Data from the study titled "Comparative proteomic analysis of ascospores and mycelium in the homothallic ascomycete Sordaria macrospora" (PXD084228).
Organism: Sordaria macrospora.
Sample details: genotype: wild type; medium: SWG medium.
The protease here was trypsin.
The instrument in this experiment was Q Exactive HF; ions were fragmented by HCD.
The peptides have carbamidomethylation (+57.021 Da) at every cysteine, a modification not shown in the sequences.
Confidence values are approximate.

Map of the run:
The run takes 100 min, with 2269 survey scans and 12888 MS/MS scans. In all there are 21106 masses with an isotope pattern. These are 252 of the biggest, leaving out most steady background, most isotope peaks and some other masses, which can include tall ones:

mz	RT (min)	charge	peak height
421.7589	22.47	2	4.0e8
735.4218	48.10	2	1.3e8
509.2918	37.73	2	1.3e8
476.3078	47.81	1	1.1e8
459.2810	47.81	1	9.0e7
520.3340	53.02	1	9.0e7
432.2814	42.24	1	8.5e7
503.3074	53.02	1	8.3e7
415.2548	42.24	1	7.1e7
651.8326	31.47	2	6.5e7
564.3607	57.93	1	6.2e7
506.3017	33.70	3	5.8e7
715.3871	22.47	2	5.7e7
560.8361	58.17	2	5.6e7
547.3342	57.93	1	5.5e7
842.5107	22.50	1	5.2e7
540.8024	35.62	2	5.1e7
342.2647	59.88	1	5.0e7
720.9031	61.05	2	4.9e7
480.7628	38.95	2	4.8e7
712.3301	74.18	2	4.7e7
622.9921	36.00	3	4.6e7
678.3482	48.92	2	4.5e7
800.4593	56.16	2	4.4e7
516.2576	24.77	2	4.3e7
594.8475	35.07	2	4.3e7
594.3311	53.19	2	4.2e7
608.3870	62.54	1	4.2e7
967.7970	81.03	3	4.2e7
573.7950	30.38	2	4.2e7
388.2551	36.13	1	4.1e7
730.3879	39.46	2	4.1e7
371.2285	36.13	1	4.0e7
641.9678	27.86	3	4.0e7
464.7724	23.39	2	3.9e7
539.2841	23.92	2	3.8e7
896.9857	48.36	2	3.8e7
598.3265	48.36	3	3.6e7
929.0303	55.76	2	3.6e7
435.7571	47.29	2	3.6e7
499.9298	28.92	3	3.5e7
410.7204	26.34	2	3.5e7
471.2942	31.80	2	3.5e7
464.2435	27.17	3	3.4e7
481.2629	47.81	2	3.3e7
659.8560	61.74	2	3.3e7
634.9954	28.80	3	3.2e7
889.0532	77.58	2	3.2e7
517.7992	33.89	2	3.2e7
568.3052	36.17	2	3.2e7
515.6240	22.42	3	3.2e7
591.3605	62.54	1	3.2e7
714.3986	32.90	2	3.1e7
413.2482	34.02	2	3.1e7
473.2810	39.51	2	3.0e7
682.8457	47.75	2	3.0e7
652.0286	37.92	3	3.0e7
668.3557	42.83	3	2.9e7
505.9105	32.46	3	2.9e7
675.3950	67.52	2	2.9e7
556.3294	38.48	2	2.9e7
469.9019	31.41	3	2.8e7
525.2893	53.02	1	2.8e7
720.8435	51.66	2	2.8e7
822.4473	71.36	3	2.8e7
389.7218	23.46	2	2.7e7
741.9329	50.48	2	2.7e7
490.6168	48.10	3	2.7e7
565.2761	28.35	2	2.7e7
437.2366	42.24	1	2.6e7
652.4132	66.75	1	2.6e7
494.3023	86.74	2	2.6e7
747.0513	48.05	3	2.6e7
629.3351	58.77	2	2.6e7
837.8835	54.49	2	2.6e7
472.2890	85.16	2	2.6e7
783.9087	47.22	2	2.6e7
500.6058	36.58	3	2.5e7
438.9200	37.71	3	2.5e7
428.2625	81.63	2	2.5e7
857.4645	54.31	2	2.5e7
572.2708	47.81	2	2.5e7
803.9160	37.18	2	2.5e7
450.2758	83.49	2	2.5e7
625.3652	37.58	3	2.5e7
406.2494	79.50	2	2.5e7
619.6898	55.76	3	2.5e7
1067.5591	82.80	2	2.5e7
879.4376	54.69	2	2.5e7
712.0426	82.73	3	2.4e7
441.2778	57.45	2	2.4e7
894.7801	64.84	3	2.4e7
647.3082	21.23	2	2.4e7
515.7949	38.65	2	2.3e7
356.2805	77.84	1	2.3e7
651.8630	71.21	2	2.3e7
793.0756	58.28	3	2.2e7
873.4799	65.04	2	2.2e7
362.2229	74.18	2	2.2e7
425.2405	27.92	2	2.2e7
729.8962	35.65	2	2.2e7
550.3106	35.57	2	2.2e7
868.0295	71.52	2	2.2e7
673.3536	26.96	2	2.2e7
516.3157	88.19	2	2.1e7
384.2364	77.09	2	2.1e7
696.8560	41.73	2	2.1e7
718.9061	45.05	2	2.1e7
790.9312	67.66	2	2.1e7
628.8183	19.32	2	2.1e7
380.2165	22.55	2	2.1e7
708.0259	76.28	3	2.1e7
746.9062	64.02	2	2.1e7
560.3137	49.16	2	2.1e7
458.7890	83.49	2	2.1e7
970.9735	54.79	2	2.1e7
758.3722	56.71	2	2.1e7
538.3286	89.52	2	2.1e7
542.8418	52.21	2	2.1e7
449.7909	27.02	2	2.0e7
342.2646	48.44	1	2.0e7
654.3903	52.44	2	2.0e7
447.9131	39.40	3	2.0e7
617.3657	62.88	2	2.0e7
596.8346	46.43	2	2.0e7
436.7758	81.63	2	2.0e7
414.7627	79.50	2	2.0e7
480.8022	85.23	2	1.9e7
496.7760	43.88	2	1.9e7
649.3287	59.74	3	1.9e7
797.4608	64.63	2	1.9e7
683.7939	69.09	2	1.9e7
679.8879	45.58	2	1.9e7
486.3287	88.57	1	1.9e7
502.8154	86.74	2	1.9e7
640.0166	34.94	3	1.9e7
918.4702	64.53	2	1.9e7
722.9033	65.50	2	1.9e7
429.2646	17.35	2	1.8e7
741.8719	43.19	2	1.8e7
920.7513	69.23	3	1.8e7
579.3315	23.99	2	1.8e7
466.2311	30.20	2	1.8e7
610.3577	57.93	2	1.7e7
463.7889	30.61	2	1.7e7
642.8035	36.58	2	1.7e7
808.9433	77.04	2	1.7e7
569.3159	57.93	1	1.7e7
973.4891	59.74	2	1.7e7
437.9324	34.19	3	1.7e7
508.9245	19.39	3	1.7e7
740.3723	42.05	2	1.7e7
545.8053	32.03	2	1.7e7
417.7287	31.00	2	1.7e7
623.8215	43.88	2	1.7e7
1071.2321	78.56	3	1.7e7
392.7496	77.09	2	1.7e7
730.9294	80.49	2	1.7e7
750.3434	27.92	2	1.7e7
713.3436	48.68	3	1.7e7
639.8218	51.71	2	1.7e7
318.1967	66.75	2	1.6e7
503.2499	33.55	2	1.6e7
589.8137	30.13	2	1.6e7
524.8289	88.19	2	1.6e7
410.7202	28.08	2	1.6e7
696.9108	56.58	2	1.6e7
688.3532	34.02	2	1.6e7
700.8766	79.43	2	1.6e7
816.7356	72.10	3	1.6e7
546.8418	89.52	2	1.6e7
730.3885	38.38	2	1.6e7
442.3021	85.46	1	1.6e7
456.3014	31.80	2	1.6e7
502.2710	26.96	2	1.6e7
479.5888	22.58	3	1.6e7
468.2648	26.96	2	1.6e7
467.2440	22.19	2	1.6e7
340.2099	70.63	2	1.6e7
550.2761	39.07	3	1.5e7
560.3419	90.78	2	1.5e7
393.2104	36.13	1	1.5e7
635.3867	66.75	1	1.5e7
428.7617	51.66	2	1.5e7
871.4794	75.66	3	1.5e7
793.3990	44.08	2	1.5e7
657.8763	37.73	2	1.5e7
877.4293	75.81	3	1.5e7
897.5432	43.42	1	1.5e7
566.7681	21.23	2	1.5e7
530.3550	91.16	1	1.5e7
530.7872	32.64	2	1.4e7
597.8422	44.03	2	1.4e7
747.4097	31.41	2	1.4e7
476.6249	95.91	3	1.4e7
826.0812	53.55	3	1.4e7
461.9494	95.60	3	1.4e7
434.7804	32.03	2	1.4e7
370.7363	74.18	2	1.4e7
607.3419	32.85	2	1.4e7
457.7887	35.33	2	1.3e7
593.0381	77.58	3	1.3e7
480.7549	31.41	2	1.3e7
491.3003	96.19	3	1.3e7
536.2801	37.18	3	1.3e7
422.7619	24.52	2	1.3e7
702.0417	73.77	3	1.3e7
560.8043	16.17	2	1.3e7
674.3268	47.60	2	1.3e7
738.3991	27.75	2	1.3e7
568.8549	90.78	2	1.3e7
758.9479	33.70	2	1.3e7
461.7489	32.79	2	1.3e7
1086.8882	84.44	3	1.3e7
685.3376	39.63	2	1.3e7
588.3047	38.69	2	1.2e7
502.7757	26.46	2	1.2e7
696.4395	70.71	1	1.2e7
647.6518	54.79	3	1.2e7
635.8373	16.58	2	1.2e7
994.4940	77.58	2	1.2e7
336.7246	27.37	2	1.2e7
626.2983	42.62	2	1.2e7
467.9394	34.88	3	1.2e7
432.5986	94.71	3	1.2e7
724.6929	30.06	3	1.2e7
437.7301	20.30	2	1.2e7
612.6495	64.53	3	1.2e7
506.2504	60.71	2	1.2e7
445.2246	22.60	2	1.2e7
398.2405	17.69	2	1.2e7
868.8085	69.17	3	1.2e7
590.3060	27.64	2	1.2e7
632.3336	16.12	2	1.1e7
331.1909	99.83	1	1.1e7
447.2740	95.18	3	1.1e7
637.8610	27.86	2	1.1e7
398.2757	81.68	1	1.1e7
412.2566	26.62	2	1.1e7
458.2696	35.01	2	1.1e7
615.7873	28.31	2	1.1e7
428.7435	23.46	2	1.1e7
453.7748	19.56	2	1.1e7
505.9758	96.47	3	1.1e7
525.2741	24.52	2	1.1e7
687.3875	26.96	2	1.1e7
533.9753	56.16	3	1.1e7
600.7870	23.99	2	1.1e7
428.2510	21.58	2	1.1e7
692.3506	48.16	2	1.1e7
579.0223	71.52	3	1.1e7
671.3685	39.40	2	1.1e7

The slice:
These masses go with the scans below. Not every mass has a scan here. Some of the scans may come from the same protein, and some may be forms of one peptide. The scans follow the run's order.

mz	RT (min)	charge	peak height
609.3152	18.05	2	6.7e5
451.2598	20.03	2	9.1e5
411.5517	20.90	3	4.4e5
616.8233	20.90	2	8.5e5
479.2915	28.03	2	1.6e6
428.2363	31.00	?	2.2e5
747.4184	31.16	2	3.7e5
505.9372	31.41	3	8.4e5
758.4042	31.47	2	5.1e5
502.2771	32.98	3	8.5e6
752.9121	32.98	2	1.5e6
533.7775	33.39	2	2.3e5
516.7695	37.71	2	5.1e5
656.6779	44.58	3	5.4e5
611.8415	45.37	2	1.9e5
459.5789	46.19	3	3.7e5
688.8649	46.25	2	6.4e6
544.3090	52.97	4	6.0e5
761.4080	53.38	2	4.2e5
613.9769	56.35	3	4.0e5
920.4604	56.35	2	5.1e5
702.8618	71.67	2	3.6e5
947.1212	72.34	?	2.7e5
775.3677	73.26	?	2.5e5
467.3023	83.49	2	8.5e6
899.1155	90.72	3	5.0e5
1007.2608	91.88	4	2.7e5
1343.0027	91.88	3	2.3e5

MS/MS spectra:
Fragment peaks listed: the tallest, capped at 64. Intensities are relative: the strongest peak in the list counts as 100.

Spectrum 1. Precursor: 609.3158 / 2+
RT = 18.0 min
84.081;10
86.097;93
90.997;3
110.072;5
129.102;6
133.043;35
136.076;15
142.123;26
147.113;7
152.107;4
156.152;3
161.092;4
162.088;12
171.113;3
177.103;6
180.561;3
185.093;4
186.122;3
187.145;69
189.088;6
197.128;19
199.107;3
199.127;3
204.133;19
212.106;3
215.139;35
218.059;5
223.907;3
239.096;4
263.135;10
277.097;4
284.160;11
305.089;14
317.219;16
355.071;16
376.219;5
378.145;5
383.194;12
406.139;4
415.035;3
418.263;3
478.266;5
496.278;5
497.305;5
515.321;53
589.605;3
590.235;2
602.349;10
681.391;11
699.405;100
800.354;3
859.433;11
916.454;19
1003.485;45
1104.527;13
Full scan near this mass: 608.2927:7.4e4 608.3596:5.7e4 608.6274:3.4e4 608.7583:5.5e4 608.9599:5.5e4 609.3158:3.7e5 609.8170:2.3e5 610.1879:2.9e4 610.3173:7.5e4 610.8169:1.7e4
Ions assigned:
699.405 → y7+
86.097 → immonium L/I
187.145 → a2+
515.321 → y5+
1003.485 → y10+
133.043 → immonium C(cam)
215.139 → b2+
204.133 → y2+
197.128 → b2-H2O+
916.454 → y9+
317.219 → y3+
305.089 → int. SGC
1104.527 → y11+
383.194 → int. PSPT
284.160 → b3-H2O+
859.433 → y8+
681.391 → y7-H2O+
602.349 → y6+
84.081 → immonium K-NH3
147.113 → y1+
189.088 → int. TS
129.102 → y1-H2O+
218.059 → int. GC
497.305 → y5-H2O+
496.278 → int. PSPTL
161.092 → int. TS-CO
185.093 → int. PS
406.139 → int. TSGC
199.107 → int. PT
418.263 → y4+
800.354 → b8+
171.113 → int. LG
186.122 → y2-H2O+
Putative IDs:
1. ITSGCPSPTLGK (prob. 0.99)
Protein: Aminomethyltransferase (SMACR_04291, A0A8S9A1M3)

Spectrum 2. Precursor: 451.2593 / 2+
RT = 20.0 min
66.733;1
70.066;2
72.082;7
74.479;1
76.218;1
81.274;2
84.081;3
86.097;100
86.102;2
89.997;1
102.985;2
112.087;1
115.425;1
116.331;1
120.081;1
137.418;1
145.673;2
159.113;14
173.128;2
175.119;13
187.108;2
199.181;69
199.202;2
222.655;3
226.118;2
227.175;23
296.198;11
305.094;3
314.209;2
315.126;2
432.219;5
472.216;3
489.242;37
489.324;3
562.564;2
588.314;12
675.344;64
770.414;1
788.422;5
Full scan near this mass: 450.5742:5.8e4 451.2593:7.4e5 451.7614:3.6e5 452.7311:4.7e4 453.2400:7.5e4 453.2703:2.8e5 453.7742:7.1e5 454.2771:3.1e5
Ions assigned:
86.097 → immonium L/I
199.181 → a2+
675.344 → y7+
489.242 → y5+
227.175 → b2+
159.113 → int. SV-CO
175.119 → y1+
588.314 → y6+
296.198 → b3-H2O+
72.082 → immonium V
788.422 → y8+
432.219 → y4+
472.216 → y5-NH3+
314.209 → b3+
187.108 → int. SV
770.414 → y8-H2O+
112.087 → immonium R-NH3
Putative IDs:
1. LLSVGGAER (prob. 0.99)
Protein: Aminomethyltransferase (SMACR_04291, A0A8S9A1M3)

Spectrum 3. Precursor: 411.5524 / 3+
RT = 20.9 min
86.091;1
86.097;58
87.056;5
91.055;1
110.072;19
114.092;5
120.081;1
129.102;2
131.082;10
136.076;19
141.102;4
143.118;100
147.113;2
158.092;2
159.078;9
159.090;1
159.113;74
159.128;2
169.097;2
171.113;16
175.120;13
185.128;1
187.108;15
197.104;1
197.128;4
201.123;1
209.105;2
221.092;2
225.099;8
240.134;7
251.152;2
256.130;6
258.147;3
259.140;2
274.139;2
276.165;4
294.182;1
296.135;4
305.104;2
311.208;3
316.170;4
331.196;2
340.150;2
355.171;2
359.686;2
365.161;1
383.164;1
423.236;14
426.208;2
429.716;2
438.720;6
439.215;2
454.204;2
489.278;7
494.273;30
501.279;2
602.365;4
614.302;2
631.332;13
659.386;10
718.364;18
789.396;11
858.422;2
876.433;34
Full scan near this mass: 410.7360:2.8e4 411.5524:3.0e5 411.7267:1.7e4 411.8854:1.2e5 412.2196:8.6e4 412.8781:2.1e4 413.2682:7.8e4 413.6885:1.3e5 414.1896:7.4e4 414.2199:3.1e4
Ions assigned:
143.118 → a2+
159.113 → int. SV-CO
86.097 → immonium L/I
876.433 → y8+
494.273 → y4+
110.072 → immonium H
718.364 → y6+
171.113 → b2+
187.108 → int. SV
423.236 → y3+
631.332 → y5+
175.120 → y1+
789.396 → y7+
131.082 → int. SA-CO
159.078 → int. SA
225.099 → int. SH
240.134 → b3-H2O+
256.130 → int. SVS-H2O
438.720 → y8++
316.170 → y5++
296.135 → int. ASH
276.165 → y2+
258.147 → b3+
274.139 → int. SVS
259.140 → y2-NH3+
169.097 → int. SV-H2O
359.686 → y6++
429.716 → y8-H2O++
858.422 → y8-H2O+
614.302 → y5-NH3+
158.092 → y1-NH3+
209.105 → int. HA
120.081 → immonium F
197.104 → int. SH-CO
201.123 → int. LS
Putative IDs:
1. GLSVSASHAFTR (prob. 0.99)
Protein: Aminomethyltransferase (SMACR_04291, A0A8S9A1M3)

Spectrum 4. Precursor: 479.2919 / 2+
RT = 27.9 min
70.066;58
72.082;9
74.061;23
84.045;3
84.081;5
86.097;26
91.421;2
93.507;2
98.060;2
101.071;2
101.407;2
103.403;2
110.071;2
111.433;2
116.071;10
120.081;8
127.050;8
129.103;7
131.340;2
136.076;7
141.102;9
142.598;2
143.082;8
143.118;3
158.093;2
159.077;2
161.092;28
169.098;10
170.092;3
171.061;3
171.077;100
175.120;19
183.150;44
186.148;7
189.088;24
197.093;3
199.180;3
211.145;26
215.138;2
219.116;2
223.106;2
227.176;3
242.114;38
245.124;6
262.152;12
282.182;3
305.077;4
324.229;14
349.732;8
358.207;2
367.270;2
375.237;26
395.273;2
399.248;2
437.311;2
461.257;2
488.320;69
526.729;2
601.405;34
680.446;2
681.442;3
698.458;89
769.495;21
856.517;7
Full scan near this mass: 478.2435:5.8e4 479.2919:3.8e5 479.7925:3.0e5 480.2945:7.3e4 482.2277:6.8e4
Ions assigned:
171.077 → b2-H2O+
698.458 → y6+
488.320 → y4+
70.066 → immonium P
183.150 → int. PL-CO
242.114 → b3-H2O+
601.405 → y5+
161.092 → a2+
86.097 → immonium L/I
211.145 → int. PL
375.237 → y3+
189.088 → b2+
74.061 → a1+
769.495 → y7+
175.120 → y1+
324.229 → int. PLL
262.152 → y2+
169.098 → int. AP
141.102 → int. AP-CO
349.732 → y6++
245.124 → y2-NH3+
199.180 → int. LL-CO
282.182 → int. APL
227.176 → int. LL
358.207 → y3-NH3+
680.446 → y6-H2O+
158.093 → y1-NH3+
437.311 → int. PLLI
159.077 → int. SA
Putative IDs:
1. TSAPLLISR (prob. 0.99)
Protein: Aminomethyltransferase (SMACR_04291, A0A8S9A1M3)

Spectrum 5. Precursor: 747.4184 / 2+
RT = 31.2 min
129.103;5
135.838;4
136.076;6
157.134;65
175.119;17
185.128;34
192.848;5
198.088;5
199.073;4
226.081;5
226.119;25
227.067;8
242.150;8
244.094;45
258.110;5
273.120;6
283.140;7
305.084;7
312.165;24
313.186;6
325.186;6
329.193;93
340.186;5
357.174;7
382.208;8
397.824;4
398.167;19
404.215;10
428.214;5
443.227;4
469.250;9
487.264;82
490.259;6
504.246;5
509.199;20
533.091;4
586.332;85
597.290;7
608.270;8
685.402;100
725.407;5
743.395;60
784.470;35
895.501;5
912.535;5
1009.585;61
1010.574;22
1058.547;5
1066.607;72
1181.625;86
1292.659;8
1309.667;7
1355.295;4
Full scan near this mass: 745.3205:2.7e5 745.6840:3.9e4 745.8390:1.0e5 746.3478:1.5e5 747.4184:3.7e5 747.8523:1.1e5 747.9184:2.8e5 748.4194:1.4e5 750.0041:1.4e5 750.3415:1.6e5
Ions assigned:
685.402 → y7+
329.193 → y3+
1181.625 → y12+
586.332 → y6+
487.264 → y5+
1066.607 → y11+
157.134 → a2+
1009.585 → y10+
244.094 → int. QD
784.470 → y8+
185.128 → b2+
226.119 → int. PQ
312.165 → y3-NH3+
398.167 → int. QDGP
175.119 → y1+
469.250 → y5-H2O+
242.150 → int. LQ
382.208 → int. GPQV
1292.659 → y13-NH3+
1309.667 → y13+
283.140 → int. GPQ
313.186 → b3+
325.186 → int. PQV
895.501 → y9-NH3+
428.214 → b4+
912.535 → y9+
Putative IDs:
1. ALQDGPQVVVGTPGR (prob. 0.90)
Protein: ATP-dependent RNA helicase eIF4A (SMACR_00367, A0A8S8ZRD4)

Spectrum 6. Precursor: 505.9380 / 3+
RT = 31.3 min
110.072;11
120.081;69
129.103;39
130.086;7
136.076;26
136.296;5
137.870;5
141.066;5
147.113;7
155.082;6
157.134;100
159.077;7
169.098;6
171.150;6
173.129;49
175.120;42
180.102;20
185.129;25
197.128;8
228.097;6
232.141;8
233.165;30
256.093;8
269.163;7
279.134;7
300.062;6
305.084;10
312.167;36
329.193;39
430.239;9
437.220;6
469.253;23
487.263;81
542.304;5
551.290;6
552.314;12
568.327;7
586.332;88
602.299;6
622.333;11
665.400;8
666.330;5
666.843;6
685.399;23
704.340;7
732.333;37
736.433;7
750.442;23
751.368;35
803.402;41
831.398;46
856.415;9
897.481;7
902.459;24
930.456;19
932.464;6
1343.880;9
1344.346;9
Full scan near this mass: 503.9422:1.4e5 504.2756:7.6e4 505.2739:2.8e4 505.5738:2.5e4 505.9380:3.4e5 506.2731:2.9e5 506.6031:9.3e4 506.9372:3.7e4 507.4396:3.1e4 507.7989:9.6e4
Compared with scan 5, the neutral mass is about 21.97 Da heavier. Recurring here: that scan's b2+, y1+, y3+, y5+, y6+ and y7+.
Ions assigned:
157.134 → a2+
586.332 → y6+
487.263 → y5+
831.398 → b8+
175.120 → y1+
803.402 → a8+
329.193 → y3+
732.333 → b7+
312.167 → y3-NH3+
185.129 → b2+
685.399 → y7+
469.253 → y5-H2O+
930.456 → b9+
430.239 → y4+
232.141 → y2+
704.340 → a7+
159.077 → int. GT
568.327 → y6-H2O+
155.082 → int. GP
602.299 → y12++
666.330 → y13++
141.066 → int. GT-H2O
Putative IDs:
1. ALQDGPQVVVGTPGR plus a sodium ion in place of a proton (+21.982 Da), site not determined (prob. 0.90)
Protein: ATP-dependent RNA helicase eIF4A (SMACR_00367, A0A8S8ZRD4)

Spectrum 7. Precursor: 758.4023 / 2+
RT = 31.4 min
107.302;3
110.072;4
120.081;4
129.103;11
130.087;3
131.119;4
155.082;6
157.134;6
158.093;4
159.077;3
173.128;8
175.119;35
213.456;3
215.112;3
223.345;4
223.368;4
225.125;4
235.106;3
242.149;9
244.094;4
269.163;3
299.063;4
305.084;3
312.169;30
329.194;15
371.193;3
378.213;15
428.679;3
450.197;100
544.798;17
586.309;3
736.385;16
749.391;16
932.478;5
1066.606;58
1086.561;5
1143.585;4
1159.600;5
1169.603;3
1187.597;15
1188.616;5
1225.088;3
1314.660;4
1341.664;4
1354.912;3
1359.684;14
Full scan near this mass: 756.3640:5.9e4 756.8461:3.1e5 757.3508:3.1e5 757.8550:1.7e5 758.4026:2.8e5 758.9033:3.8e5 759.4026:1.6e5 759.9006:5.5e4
Ions assigned: nothing assigned
Putative IDs: no reliable match

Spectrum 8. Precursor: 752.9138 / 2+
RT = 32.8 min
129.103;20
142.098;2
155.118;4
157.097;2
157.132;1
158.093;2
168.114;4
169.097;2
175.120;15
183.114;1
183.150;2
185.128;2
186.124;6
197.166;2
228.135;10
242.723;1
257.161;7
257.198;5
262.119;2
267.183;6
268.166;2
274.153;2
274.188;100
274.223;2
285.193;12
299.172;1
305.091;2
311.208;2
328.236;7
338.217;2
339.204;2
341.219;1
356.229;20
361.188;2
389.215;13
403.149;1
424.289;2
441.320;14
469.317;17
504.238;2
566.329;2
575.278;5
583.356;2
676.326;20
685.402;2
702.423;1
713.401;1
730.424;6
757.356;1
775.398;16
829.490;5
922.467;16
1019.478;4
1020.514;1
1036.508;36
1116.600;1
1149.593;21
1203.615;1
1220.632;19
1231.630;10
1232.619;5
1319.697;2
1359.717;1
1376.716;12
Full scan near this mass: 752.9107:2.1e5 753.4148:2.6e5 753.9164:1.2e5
Ions assigned:
274.188 → y2+
1036.508 → y9+
1149.593 → y10+
129.103 → int. GV-CO
676.326 → y6+
356.229 → b4+
1220.632 → y11+
469.317 → b5+
775.398 → y7+
922.467 → y8+
175.120 → y1+
441.320 → a5+
389.215 → y3+
1376.716 → y13+
285.193 → b3+
1231.630 → b12+
228.135 → int. IN
328.236 → a4+
257.161 → y2-NH3+
186.124 → b2+
267.183 → b3-H2O+
730.424 → b7+
575.278 → y5+
257.198 → a3+
829.490 → b8+
1019.478 → y9-NH3+
168.114 → b2-H2O+
583.356 → b6+
268.166 → b3-NH3+
1319.697 → y12+
169.097 → b2-NH3+
339.204 → b4-NH3+
262.119 → int. NF
158.093 → y1-NH3+
157.097 → int. GV
566.329 → b6-NH3+
338.217 → b4-H2O+
185.128 → int. AI
361.188 → int. NFV
504.238 → y4+
341.219 → int. GVAI
1116.600 → b11+
713.401 → b7-NH3+
299.172 → int. AIN
157.132 → int. AI-CO
1203.615 → y11-NH3+
403.149 → int. TADD
Putative IDs:
1. KGVAINFVTADDVR (prob. 0.99)
Protein: ATP-dependent RNA helicase eIF4A (SMACR_00367, A0A8S8ZRD4)

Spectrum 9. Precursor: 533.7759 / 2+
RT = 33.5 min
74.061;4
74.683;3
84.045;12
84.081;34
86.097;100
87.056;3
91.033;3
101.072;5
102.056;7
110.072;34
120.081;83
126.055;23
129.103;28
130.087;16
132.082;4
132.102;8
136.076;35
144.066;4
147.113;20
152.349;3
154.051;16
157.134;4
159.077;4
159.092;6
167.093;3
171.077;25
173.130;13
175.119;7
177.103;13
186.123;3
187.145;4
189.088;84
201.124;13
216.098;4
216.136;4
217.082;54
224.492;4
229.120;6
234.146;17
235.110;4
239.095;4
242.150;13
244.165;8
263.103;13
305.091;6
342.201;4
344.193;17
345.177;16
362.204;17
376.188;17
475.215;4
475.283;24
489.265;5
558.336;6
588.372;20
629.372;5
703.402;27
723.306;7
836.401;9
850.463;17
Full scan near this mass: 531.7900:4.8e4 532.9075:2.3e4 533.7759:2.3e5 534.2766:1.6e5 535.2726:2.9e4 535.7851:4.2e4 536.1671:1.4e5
Ions assigned:
86.097 → immonium L/I
189.088 → a2+
120.081 → immonium F
217.082 → b2+
84.081 → immonium K-NH3
129.103 → y1-H2O+
703.402 → y6+
475.283 → y4+
147.113 → y1+
588.372 → y5+
850.463 → y7+
362.204 → y3+
376.188 → int. FDI
234.146 → y2+
344.193 → y3-H2O+
130.087 → y1-NH3+
345.177 → y3-NH3+
263.103 → int. FD
242.150 → int. IQ
201.124 → int. DI-CO
84.045 → immonium E-H2O
102.056 → immonium E
229.120 → int. DI
101.072 → immonium Q
216.098 → int. QS
235.110 → int. FD-CO
216.136 → y2-H2O+
342.201 → int. DII
Putative IDs:
1. SEFDIIQSK (prob. 0.99)
Protein: Phosphotransferase (SMACR_05818, A0A8S8ZJH6)

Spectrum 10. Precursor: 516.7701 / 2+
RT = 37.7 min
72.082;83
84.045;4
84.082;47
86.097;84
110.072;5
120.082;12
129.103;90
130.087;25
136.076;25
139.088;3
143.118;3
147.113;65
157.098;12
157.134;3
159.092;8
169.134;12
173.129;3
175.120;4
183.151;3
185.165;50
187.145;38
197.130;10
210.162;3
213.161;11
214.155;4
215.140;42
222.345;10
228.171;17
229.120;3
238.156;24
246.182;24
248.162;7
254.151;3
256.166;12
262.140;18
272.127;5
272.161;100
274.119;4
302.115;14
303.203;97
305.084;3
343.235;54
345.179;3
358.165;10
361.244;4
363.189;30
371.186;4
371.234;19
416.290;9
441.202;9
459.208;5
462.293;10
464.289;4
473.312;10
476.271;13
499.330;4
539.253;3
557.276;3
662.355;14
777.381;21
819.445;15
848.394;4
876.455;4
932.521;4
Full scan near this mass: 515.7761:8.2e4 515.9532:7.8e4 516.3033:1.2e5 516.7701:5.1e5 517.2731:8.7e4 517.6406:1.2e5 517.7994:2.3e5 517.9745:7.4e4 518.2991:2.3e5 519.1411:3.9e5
Ions assigned:
129.103 → a1+
86.097 → immonium L/I
72.082 → immonium V
147.113 → y1+
84.082 → immonium K-NH3
215.140 → int. LT
187.145 → int. LT-CO
363.189 → y3+
130.087 → y1-NH3+
238.156 → b2-H2O+
777.381 → y6+
262.140 → y2+
228.171 → a2+
662.355 → y5+
302.115 → int. DW
476.271 → y4+
256.166 → b2+
157.098 → b1+
197.130 → int. LT-H2O
159.092 → immonium W
876.455 → y7+
274.119 → int. DW-CO
557.276 → b4+
345.179 → y3-H2O+
Putative IDs:
1. [+27.9949]-KVDWLTDK (prob. 0.80)
2. K[+27.9949]VDWLTDK (prob. 0.10)
Protein: ATP-dependent RNA helicase eIF4A (SMACR_00367, A0A8S8ZRD4)

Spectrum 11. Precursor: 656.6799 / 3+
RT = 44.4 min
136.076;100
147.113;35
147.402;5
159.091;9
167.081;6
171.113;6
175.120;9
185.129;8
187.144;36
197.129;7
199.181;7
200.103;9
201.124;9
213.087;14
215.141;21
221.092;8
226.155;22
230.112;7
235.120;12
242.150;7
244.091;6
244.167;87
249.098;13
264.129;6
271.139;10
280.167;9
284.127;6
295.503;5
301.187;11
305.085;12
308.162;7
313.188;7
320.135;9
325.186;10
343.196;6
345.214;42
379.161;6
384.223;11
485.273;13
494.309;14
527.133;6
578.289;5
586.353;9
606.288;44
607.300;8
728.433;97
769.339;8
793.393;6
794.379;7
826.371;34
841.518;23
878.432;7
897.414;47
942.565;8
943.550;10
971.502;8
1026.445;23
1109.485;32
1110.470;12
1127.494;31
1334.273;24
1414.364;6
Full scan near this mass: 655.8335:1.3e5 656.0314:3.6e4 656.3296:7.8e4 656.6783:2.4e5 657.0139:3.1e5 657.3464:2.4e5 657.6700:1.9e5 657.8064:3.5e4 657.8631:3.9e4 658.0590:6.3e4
Ions assigned:
136.076 → immonium Y
728.433 → y7+
244.167 → y2+
897.414 → b9+
606.288 → b6+
345.214 → y3+
187.144 → int. TI-CO
147.113 → y1+
826.371 → b8+
1109.485 → b11-H2O+
1127.494 → b11+
1026.445 → b10+
841.518 → y8+
226.155 → y2-H2O+
215.141 → int. TI
1110.470 → b11-NH3+
384.223 → int. IAAQ
325.186 → int. QLT-H2O
271.139 → int. AAQ
586.353 → y5+
200.103 → int. AQ
221.092 → int. GY
942.565 → y9+
185.129 → int. IA
769.339 → b7+
313.188 → int. AQL
197.129 → int. TI-H2O
242.150 → int. QL
343.196 → int. QLT
244.091 → int. DAG
578.289 → a6+
Putative IDs:
1. KADAGYYGAETIAAQLTPK (prob. 0.99)
Protein: Aminomethyltransferase (SMACR_04291, A0A8S9A1M3)

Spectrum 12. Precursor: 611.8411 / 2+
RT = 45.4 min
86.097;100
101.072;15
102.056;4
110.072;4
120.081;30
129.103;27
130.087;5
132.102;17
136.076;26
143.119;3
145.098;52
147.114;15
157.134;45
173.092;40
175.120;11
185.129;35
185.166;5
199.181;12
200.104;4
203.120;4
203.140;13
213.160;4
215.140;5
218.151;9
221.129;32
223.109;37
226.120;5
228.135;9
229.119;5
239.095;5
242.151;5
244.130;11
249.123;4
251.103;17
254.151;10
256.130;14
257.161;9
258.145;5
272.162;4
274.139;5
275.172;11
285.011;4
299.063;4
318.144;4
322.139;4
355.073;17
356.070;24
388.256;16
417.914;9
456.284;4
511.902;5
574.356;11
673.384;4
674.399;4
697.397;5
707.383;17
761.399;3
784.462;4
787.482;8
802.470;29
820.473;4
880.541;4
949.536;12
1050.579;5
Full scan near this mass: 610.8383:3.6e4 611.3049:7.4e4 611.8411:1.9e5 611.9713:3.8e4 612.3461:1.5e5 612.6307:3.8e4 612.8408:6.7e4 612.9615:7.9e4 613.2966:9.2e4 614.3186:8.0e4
Ions assigned:
86.097 → immonium L/I
145.098 → a2+
173.092 → b2+
221.129 → int. TF-CO
120.081 → immonium F
802.470 → y7+
129.103 → y1-H2O+
388.256 → y3+
101.072 → immonium Q
147.114 → y1+
256.130 → b3-H2O+
949.536 → y8+
275.172 → y2+
574.356 → y5+
257.161 → y2-H2O+
130.087 → y1-NH3+
258.145 → y2-NH3+
274.139 → b3+
185.166 → int. VL-CO
1050.579 → y9+
229.119 → int. S[+27.9949]I
242.151 → int. LQ
249.123 → int. TF
213.160 → int. VL
784.462 → y7-H2O+
Putative IDs:
1. TATFS[+27.9949]ISVLQK (prob. 0.85)
Protein: ATP-dependent RNA helicase eIF4A (SMACR_00367, A0A8S8ZRD4)

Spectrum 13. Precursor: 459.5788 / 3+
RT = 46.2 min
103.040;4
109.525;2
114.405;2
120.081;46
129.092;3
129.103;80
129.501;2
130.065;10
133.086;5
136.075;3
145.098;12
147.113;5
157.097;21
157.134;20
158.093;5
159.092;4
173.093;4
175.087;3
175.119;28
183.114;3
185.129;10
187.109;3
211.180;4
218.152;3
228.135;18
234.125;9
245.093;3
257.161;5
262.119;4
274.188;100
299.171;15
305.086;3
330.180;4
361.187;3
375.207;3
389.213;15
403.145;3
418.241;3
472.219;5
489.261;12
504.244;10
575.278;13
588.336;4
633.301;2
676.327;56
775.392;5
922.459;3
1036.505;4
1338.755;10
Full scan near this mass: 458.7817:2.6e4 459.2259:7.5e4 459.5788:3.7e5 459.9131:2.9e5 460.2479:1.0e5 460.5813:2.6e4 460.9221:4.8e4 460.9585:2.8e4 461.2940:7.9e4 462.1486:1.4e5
Compared with scan 8, this peptide measures about 128.10 Da lighter. The peaks in common include that scan's y2+, y3+, y4+, y5+, y6+, y7+, y8+ and y9+. Moved by the same mass: scan 8's b3+ to 157.097 (b2+ here), b4+ to 228.135 (b3+ here).
Ions assigned:
274.188 → y2+
129.103 → a2+
676.327 → y6+
120.081 → immonium F
175.119 → y1+
157.097 → b2+
157.134 → int. AI-CO
228.135 → b3+
299.171 → int. AIN
389.213 → y3+
575.278 → y5+
145.098 → int. TA-CO
185.129 → int. AI
504.244 → y4+
234.125 → int. NF-CO
775.392 → y7+
158.093 → y1-NH3+
257.161 → y2-NH3+
173.093 → int. TA
262.119 → int. NF
1036.505 → y9+
922.459 → y8+
403.145 → int. TADD
361.187 → int. NFV
Putative IDs:
1. GVAINFVTADDVR (prob. 0.99)
Protein: ATP-dependent RNA helicase eIF4A (SMACR_00367, A0A8S8ZRD4)

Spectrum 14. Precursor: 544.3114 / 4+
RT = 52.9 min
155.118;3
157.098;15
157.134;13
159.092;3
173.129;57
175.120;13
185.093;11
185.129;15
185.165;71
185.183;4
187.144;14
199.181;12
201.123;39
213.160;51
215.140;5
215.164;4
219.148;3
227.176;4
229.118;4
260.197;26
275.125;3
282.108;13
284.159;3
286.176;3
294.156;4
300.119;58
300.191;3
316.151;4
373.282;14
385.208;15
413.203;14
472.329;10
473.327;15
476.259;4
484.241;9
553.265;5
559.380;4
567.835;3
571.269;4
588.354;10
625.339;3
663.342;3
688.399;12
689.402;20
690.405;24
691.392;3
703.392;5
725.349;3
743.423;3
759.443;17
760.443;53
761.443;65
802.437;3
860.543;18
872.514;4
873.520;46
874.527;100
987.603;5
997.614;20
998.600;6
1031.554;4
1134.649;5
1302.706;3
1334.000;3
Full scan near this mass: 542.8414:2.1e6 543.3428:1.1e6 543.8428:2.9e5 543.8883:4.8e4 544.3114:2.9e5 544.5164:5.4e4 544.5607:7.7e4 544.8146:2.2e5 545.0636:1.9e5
Ions assigned:
300.119 → int. PSD
173.129 → a2+
201.123 → b2+
260.197 → y2+
997.614 → y9+
860.543 → y8+
385.208 → b4+
373.282 → y3+
187.144 → y3++
413.203 → int. PSDL
282.108 → int. PSD-H2O
484.241 → int. PSDLA
1134.649 → y10+
294.156 → int. GVH
316.151 → int. SDL
559.380 → y5+
571.269 → int. PSDLAS
567.835 → y10++
300.191 → int. LSV
Putative IDs:
1. VTPSDLASLGVHHSTLSVLLK (prob. 0.90)
Protein: Aminomethyltransferase (SMACR_04291, A0A8S9A1M3)

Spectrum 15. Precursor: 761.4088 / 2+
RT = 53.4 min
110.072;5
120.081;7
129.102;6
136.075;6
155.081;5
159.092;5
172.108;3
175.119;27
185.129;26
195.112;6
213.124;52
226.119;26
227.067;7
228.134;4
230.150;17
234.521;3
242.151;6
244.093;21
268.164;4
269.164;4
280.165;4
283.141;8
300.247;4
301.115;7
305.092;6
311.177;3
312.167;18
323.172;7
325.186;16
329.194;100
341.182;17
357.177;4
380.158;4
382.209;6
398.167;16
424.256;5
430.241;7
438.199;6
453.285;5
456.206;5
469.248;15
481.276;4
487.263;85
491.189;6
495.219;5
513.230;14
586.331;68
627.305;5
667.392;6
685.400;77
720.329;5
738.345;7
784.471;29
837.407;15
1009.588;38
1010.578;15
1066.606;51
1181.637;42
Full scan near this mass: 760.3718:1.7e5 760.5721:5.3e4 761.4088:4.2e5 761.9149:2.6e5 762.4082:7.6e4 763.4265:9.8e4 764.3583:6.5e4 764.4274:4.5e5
Relative to scan 5, the neutral mass is about 27.98 Da heavier. Recurring here: that scan's y3+, y5+, y6+, y7+, y8+, y10+, y11+ and y12+. Shifted by that mass: scan 5's b4+ to 456.206.
Ions assigned:
329.194 → y3+
487.263 → y5+
685.400 → y7+
586.331 → y6+
213.124 → b2+
1066.606 → y11+
1181.637 → y12+
1009.588 → y10+
784.471 → y8+
175.119 → y1+
226.119 → int. PQ
185.129 → a2+
244.093 → int. QD
312.167 → y3-NH3+
341.182 → b3+
398.167 → int. QDGP
325.186 → int. PQV
837.407 → b8+
469.248 → y5-H2O+
513.230 → b5+
283.141 → int. GPQ
323.172 → b3-H2O+
430.241 → y4+
738.345 → b7+
301.115 → int. QDG
382.209 → int. GPQV
667.392 → y7-H2O+
438.199 → b4-H2O+
195.112 → b2-H2O+
242.151 → int. LQ
456.206 → b4+
424.256 → int. PQVV
155.081 → int. GP
495.219 → b5-H2O+
720.329 → b7-H2O+
228.134 → int. QV
357.177 → int. LQD
Putative IDs:
1. [+27.9949]-ALQDGPQVVVGTPGR (prob. 0.85)
Protein: ATP-dependent RNA helicase eIF4A (SMACR_00367, A0A8S8ZRD4)

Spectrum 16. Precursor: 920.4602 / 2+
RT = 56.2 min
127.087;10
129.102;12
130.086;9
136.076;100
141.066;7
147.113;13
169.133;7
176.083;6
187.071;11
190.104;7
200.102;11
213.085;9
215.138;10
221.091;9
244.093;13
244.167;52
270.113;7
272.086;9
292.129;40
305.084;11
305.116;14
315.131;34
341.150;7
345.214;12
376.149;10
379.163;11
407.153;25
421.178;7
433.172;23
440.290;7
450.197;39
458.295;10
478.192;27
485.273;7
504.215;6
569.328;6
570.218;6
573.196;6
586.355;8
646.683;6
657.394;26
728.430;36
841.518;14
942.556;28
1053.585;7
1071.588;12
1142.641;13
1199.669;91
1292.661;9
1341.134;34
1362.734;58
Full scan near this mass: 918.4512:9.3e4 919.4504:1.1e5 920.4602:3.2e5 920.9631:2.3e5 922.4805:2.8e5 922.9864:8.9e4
Against scan 11, this peptide measures about 128.11 Da lighter. Recurring here: scan 11's y1+, y2+, y3+, y5+, y7+, y8+ and y9+.
Ions assigned:
136.076 → immonium Y
1199.669 → y12+
1362.734 → y13+
244.167 → y2+
292.129 → int. AGY
450.197 → a5+
728.430 → y7+
315.131 → b4+
942.556 → y9+
478.192 → b5+
657.394 → y6+
407.153 → int. DAGY
841.518 → y8+
1142.641 → y11+
147.113 → y1+
244.093 → int. DAG
345.214 → y3+
129.102 → y1-H2O+
187.071 → b2+
200.102 → int. AQ
458.295 → y4+
215.138 → int. TI
221.091 → int. GY
130.086 → y1-NH3+
586.355 → y5+
440.290 → y4-H2O+
1053.585 → y10-H2O+
569.328 → y5-NH3+
Putative IDs:
1. ADAGYYGAETIAAQLTPK (prob. 0.98)
Protein: Aminomethyltransferase (SMACR_04291, A0A8S9A1M3)

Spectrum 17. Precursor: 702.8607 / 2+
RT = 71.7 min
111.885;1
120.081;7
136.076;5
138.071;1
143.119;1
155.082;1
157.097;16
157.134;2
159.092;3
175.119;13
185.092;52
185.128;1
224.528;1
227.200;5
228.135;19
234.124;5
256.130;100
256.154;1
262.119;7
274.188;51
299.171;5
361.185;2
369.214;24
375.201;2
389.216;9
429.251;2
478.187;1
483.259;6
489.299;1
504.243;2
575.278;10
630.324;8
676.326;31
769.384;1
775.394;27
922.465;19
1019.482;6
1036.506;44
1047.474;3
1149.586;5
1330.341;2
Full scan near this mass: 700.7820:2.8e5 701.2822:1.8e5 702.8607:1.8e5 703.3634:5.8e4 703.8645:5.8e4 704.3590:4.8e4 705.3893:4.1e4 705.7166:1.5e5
Relative to scan 13, the neutral mass is about 27.99 Da heavier. Shared peaks include scan 13's y2+, y3+, y4+, y5+, y6+, y7+, y8+ and y9+. Moved by the same mass: that scan's b2+ to 185.092, b3+ to 256.130.
Ions assigned:
256.130 → b3+
185.092 → b2+
274.188 → y2+
1036.506 → y9+
676.326 → y6+
775.394 → y7+
369.214 → b4+
922.465 → y8+
228.135 → a3+
157.097 → a2+
175.119 → y1+
575.278 → y5+
389.216 → y3+
630.324 → b6+
262.119 → int. NF
120.081 → immonium F
483.259 → b5+
1019.482 → y9-NH3+
299.171 → int. AIN
1149.586 → y10+
234.124 → int. NF-CO
504.243 → y4+
157.134 → int. AI-CO
361.185 → int. NFV
375.201 → int. INF
185.128 → int. AI
Putative IDs:
1. [+27.9949]-GVAINFVTADDVR (prob. 0.90)
Protein: ATP-dependent RNA helicase eIF4A (SMACR_00367, A0A8S8ZRD4)

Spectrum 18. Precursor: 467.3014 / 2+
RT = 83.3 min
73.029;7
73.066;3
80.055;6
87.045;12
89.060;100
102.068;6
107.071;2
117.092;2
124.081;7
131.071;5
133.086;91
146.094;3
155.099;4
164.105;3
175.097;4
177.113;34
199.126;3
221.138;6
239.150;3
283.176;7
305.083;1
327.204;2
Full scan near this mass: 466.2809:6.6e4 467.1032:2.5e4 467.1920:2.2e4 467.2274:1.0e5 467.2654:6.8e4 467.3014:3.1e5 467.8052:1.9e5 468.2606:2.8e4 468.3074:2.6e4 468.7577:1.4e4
Ions assigned: nothing assigned
Putative IDs: no confident match

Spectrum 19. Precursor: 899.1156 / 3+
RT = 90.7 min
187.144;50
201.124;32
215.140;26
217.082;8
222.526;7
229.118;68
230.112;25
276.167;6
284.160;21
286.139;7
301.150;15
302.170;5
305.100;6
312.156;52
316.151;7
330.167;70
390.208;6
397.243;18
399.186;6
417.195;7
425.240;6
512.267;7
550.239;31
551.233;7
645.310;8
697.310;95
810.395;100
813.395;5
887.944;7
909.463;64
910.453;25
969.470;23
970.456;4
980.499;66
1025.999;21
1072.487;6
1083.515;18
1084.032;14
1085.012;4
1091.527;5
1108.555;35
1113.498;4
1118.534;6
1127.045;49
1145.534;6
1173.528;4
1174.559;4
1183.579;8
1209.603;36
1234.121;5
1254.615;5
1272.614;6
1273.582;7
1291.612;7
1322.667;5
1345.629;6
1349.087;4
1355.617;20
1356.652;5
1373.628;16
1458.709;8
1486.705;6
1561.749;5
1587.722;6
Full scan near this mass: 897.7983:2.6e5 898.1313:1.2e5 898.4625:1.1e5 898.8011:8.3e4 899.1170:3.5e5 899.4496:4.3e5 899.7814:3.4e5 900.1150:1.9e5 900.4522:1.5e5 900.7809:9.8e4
Ions assigned:
810.395 → y6+
697.310 → y5+
330.167 → b3+
229.118 → b2+
980.499 → y8+
909.463 → y7+
312.156 → b3-H2O+
187.144 → int. TL-CO
1127.045 → y19++
1209.603 → y10+
1108.555 → y9+
201.124 → a2+
550.239 → y4+
215.140 → int. TL
230.112 → int. TQ
969.470 → y16++
1025.999 → y17++
1355.617 → b12-H2O+
1083.515 → y18++
1373.628 → b12+
301.150 → int. TQA
1183.579 → y20++
217.082 → int. DT
645.310 → b6+
887.944 → y15++
417.195 → int. DTLS
512.267 → b5-H2O+
1291.612 → y22++
316.151 → int. LSD
1272.614 → b11+
1486.705 → b13+
390.208 → y3+
276.167 → y2+
1118.534 → y19-NH3++
425.240 → b4-H2O+
1072.487 → b9+
1145.534 → a10+
302.170 → a3+
1234.121 → y21++
1322.667 → y11+
1091.527 → y9-NH3+
1173.528 → b10+
Putative IDs:
1. LDTLSDLYETVTITQAVIFCNTR with a sodium ion in place of a proton (+21.982 Da); the site is not settled (prob. 0.90)
Protein: ATP-dependent RNA helicase eIF4A (SMACR_00367, A0A8S8ZRD4)

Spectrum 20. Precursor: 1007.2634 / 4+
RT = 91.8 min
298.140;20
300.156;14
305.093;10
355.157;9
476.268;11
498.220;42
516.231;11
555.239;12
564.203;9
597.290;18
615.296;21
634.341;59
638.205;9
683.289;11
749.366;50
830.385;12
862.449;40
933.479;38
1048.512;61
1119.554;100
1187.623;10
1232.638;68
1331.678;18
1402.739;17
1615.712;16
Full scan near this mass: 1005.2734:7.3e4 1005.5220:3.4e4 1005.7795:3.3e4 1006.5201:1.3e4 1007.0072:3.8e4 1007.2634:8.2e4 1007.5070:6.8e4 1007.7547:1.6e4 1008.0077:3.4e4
Ions assigned:
1119.554 → y11+
1232.638 → y12+
1048.512 → y10+
634.341 → y6+
749.366 → y7+
498.220 → b5-H2O+
862.449 → y8+
933.479 → y9+
615.296 → b6+
298.140 → int. PEA
597.290 → b6-H2O+
1402.739 → y14+
1615.712 → b15+
300.156 → int. GLE
830.385 → b8+
476.268 → y4+
516.231 → b5+
355.157 → int. GPEA
Putative IDs:
1. ESGLEVSQEQLDGWGLVALQGPEAEAVLADALDGTTDLK selected as M+1 (prob. 0.85)
Protein: Aminomethyltransferase (SMACR_04291, A0A8S9A1M3)

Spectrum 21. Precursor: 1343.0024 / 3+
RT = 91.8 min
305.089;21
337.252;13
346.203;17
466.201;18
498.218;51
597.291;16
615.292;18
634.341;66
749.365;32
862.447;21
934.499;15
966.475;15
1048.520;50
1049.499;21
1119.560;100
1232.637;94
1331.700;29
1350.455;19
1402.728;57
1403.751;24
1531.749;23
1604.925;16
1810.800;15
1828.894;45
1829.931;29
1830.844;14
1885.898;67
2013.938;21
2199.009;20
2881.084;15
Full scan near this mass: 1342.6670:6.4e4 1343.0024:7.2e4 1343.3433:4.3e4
Ions assigned:
1119.560 → y11+
1232.637 → y12+
634.341 → y6+
1402.728 → y14+
498.218 → b5-H2O+
1048.520 → y10+
1828.894 → y18+
749.365 → y7+
1331.700 → y13+
862.447 → y8+
615.292 → b6+
597.291 → b6-H2O+
Putative IDs:
1. ESGLEVSQEQLDGWGLVALQGPEAEAVLADALDGTTDLK selected as M+2 (prob. 0.60)
2. ESGLEVSQEQ[+0.9840]LDGWGLVALQGPEAEAVLADALDGTTDLK selected as M+1 (prob. 0.10)
3. ESGLEVSQ[+0.9840]EQLDGWGLVALQGPEAEAVLADALDGTTDLK selected as M+1 (prob. 0.10)
4. ESGLEVSQEQLDGWGLVALQ[+0.9840]GPEAEAVLADALDGTTDLK selected as M+1 (prob. 0.05)
Protein: Aminomethyltransferase (SMACR_04291, A0A8S9A1M3)

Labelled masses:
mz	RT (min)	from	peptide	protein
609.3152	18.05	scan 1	ITSGCPSPTLGK	Aminomethyltransferase (A0A8S9A1M3)
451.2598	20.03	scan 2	LLSVGGAER	Aminomethyltransferase (A0A8S9A1M3)
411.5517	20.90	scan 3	GLSVSASHAFTR	Aminomethyltransferase (A0A8S9A1M3)
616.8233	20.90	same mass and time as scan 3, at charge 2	GLSVSASHAFTR	Aminomethyltransferase (A0A8S9A1M3)
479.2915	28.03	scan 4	TSAPLLISR	Aminomethyltransferase (A0A8S9A1M3)
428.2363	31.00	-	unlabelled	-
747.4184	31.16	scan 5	ALQDGPQVVVGTPGR	ATP-dependent RNA helicase eIF4A (A0A8S8ZRD4)
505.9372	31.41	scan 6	ALQDGPQVVVGTPGR and a sodium ion in place of a proton (+21.982 Da), position not fixed by the fragments	ATP-dependent RNA helicase eIF4A (A0A8S8ZRD4)
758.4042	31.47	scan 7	unlabelled	-
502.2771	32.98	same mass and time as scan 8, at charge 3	KGVAINFVTADDVR	ATP-dependent RNA helicase eIF4A (A0A8S8ZRD4)
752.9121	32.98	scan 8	KGVAINFVTADDVR	ATP-dependent RNA helicase eIF4A (A0A8S8ZRD4)
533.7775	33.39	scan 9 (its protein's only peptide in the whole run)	SEFDIIQSK	Phosphotransferase (A0A8S8ZJH6) (rests on one peptide)
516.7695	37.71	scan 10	[+27.9949]-KVDWLTDK (site uncertain)	ATP-dependent RNA helicase eIF4A (A0A8S8ZRD4)
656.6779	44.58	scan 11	KADAGYYGAETIAAQLTPK	Aminomethyltransferase (A0A8S9A1M3)
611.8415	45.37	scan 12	TATFS[+27.9949]ISVLQK	ATP-dependent RNA helicase eIF4A (A0A8S8ZRD4)
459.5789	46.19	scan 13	GVAINFVTADDVR	ATP-dependent RNA helicase eIF4A (A0A8S8ZRD4)
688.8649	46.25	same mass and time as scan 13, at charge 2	GVAINFVTADDVR	ATP-dependent RNA helicase eIF4A (A0A8S8ZRD4)
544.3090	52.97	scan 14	VTPSDLASLGVHHSTLSVLLK	Aminomethyltransferase (A0A8S9A1M3)
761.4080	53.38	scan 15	[+27.9949]-ALQDGPQVVVGTPGR	ATP-dependent RNA helicase eIF4A (A0A8S8ZRD4)
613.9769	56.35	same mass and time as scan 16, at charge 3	ADAGYYGAETIAAQLTPK	Aminomethyltransferase (A0A8S9A1M3)
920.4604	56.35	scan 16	ADAGYYGAETIAAQLTPK	Aminomethyltransferase (A0A8S9A1M3)
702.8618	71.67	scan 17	[+27.9949]-GVAINFVTADDVR	ATP-dependent RNA helicase eIF4A (A0A8S8ZRD4)
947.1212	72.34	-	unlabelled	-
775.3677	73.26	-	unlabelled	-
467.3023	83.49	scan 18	likely an ethoxylated polymer, one of a series with steps of C2H4O	-
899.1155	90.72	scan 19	LDTLSDLYETVTITQAVIFCNTR + a sodium ion in place of a proton (+21.982 Da) (site open)	ATP-dependent RNA helicase eIF4A (A0A8S8ZRD4)
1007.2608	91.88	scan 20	ESGLEVSQEQLDGWGLVALQGPEAEAVLADALDGTTDLK selected as M+1	Aminomethyltransferase (A0A8S9A1M3)
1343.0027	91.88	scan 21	ESGLEVSQEQLDGWGLVALQGPEAEAVLADALDGTTDLK selected as M+2 (uncertain)	Aminomethyltransferase (A0A8S9A1M3)

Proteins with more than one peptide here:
- Scans 1, 2, 3, 4, 11, 14, 16, 20 and 21: 8 peptides of Aminomethyltransferase (SMACR_04291, A0A8S9A1M3). These scans cover residues 104-115, 143-163, 209-247, 265-273, 298-306, 352-370 and 410-421 of its 466 residues.
- Scans 5, 6, 8, 10, 12, 13, 15, 17 and 19: 6 peptides of ATP-dependent RNA helicase eIF4A (SMACR_00367, A0A8S8ZRD4). These scans cover residues 75-85, 138-152, 251-273, 275-282 and 360-373 of its 397 residues.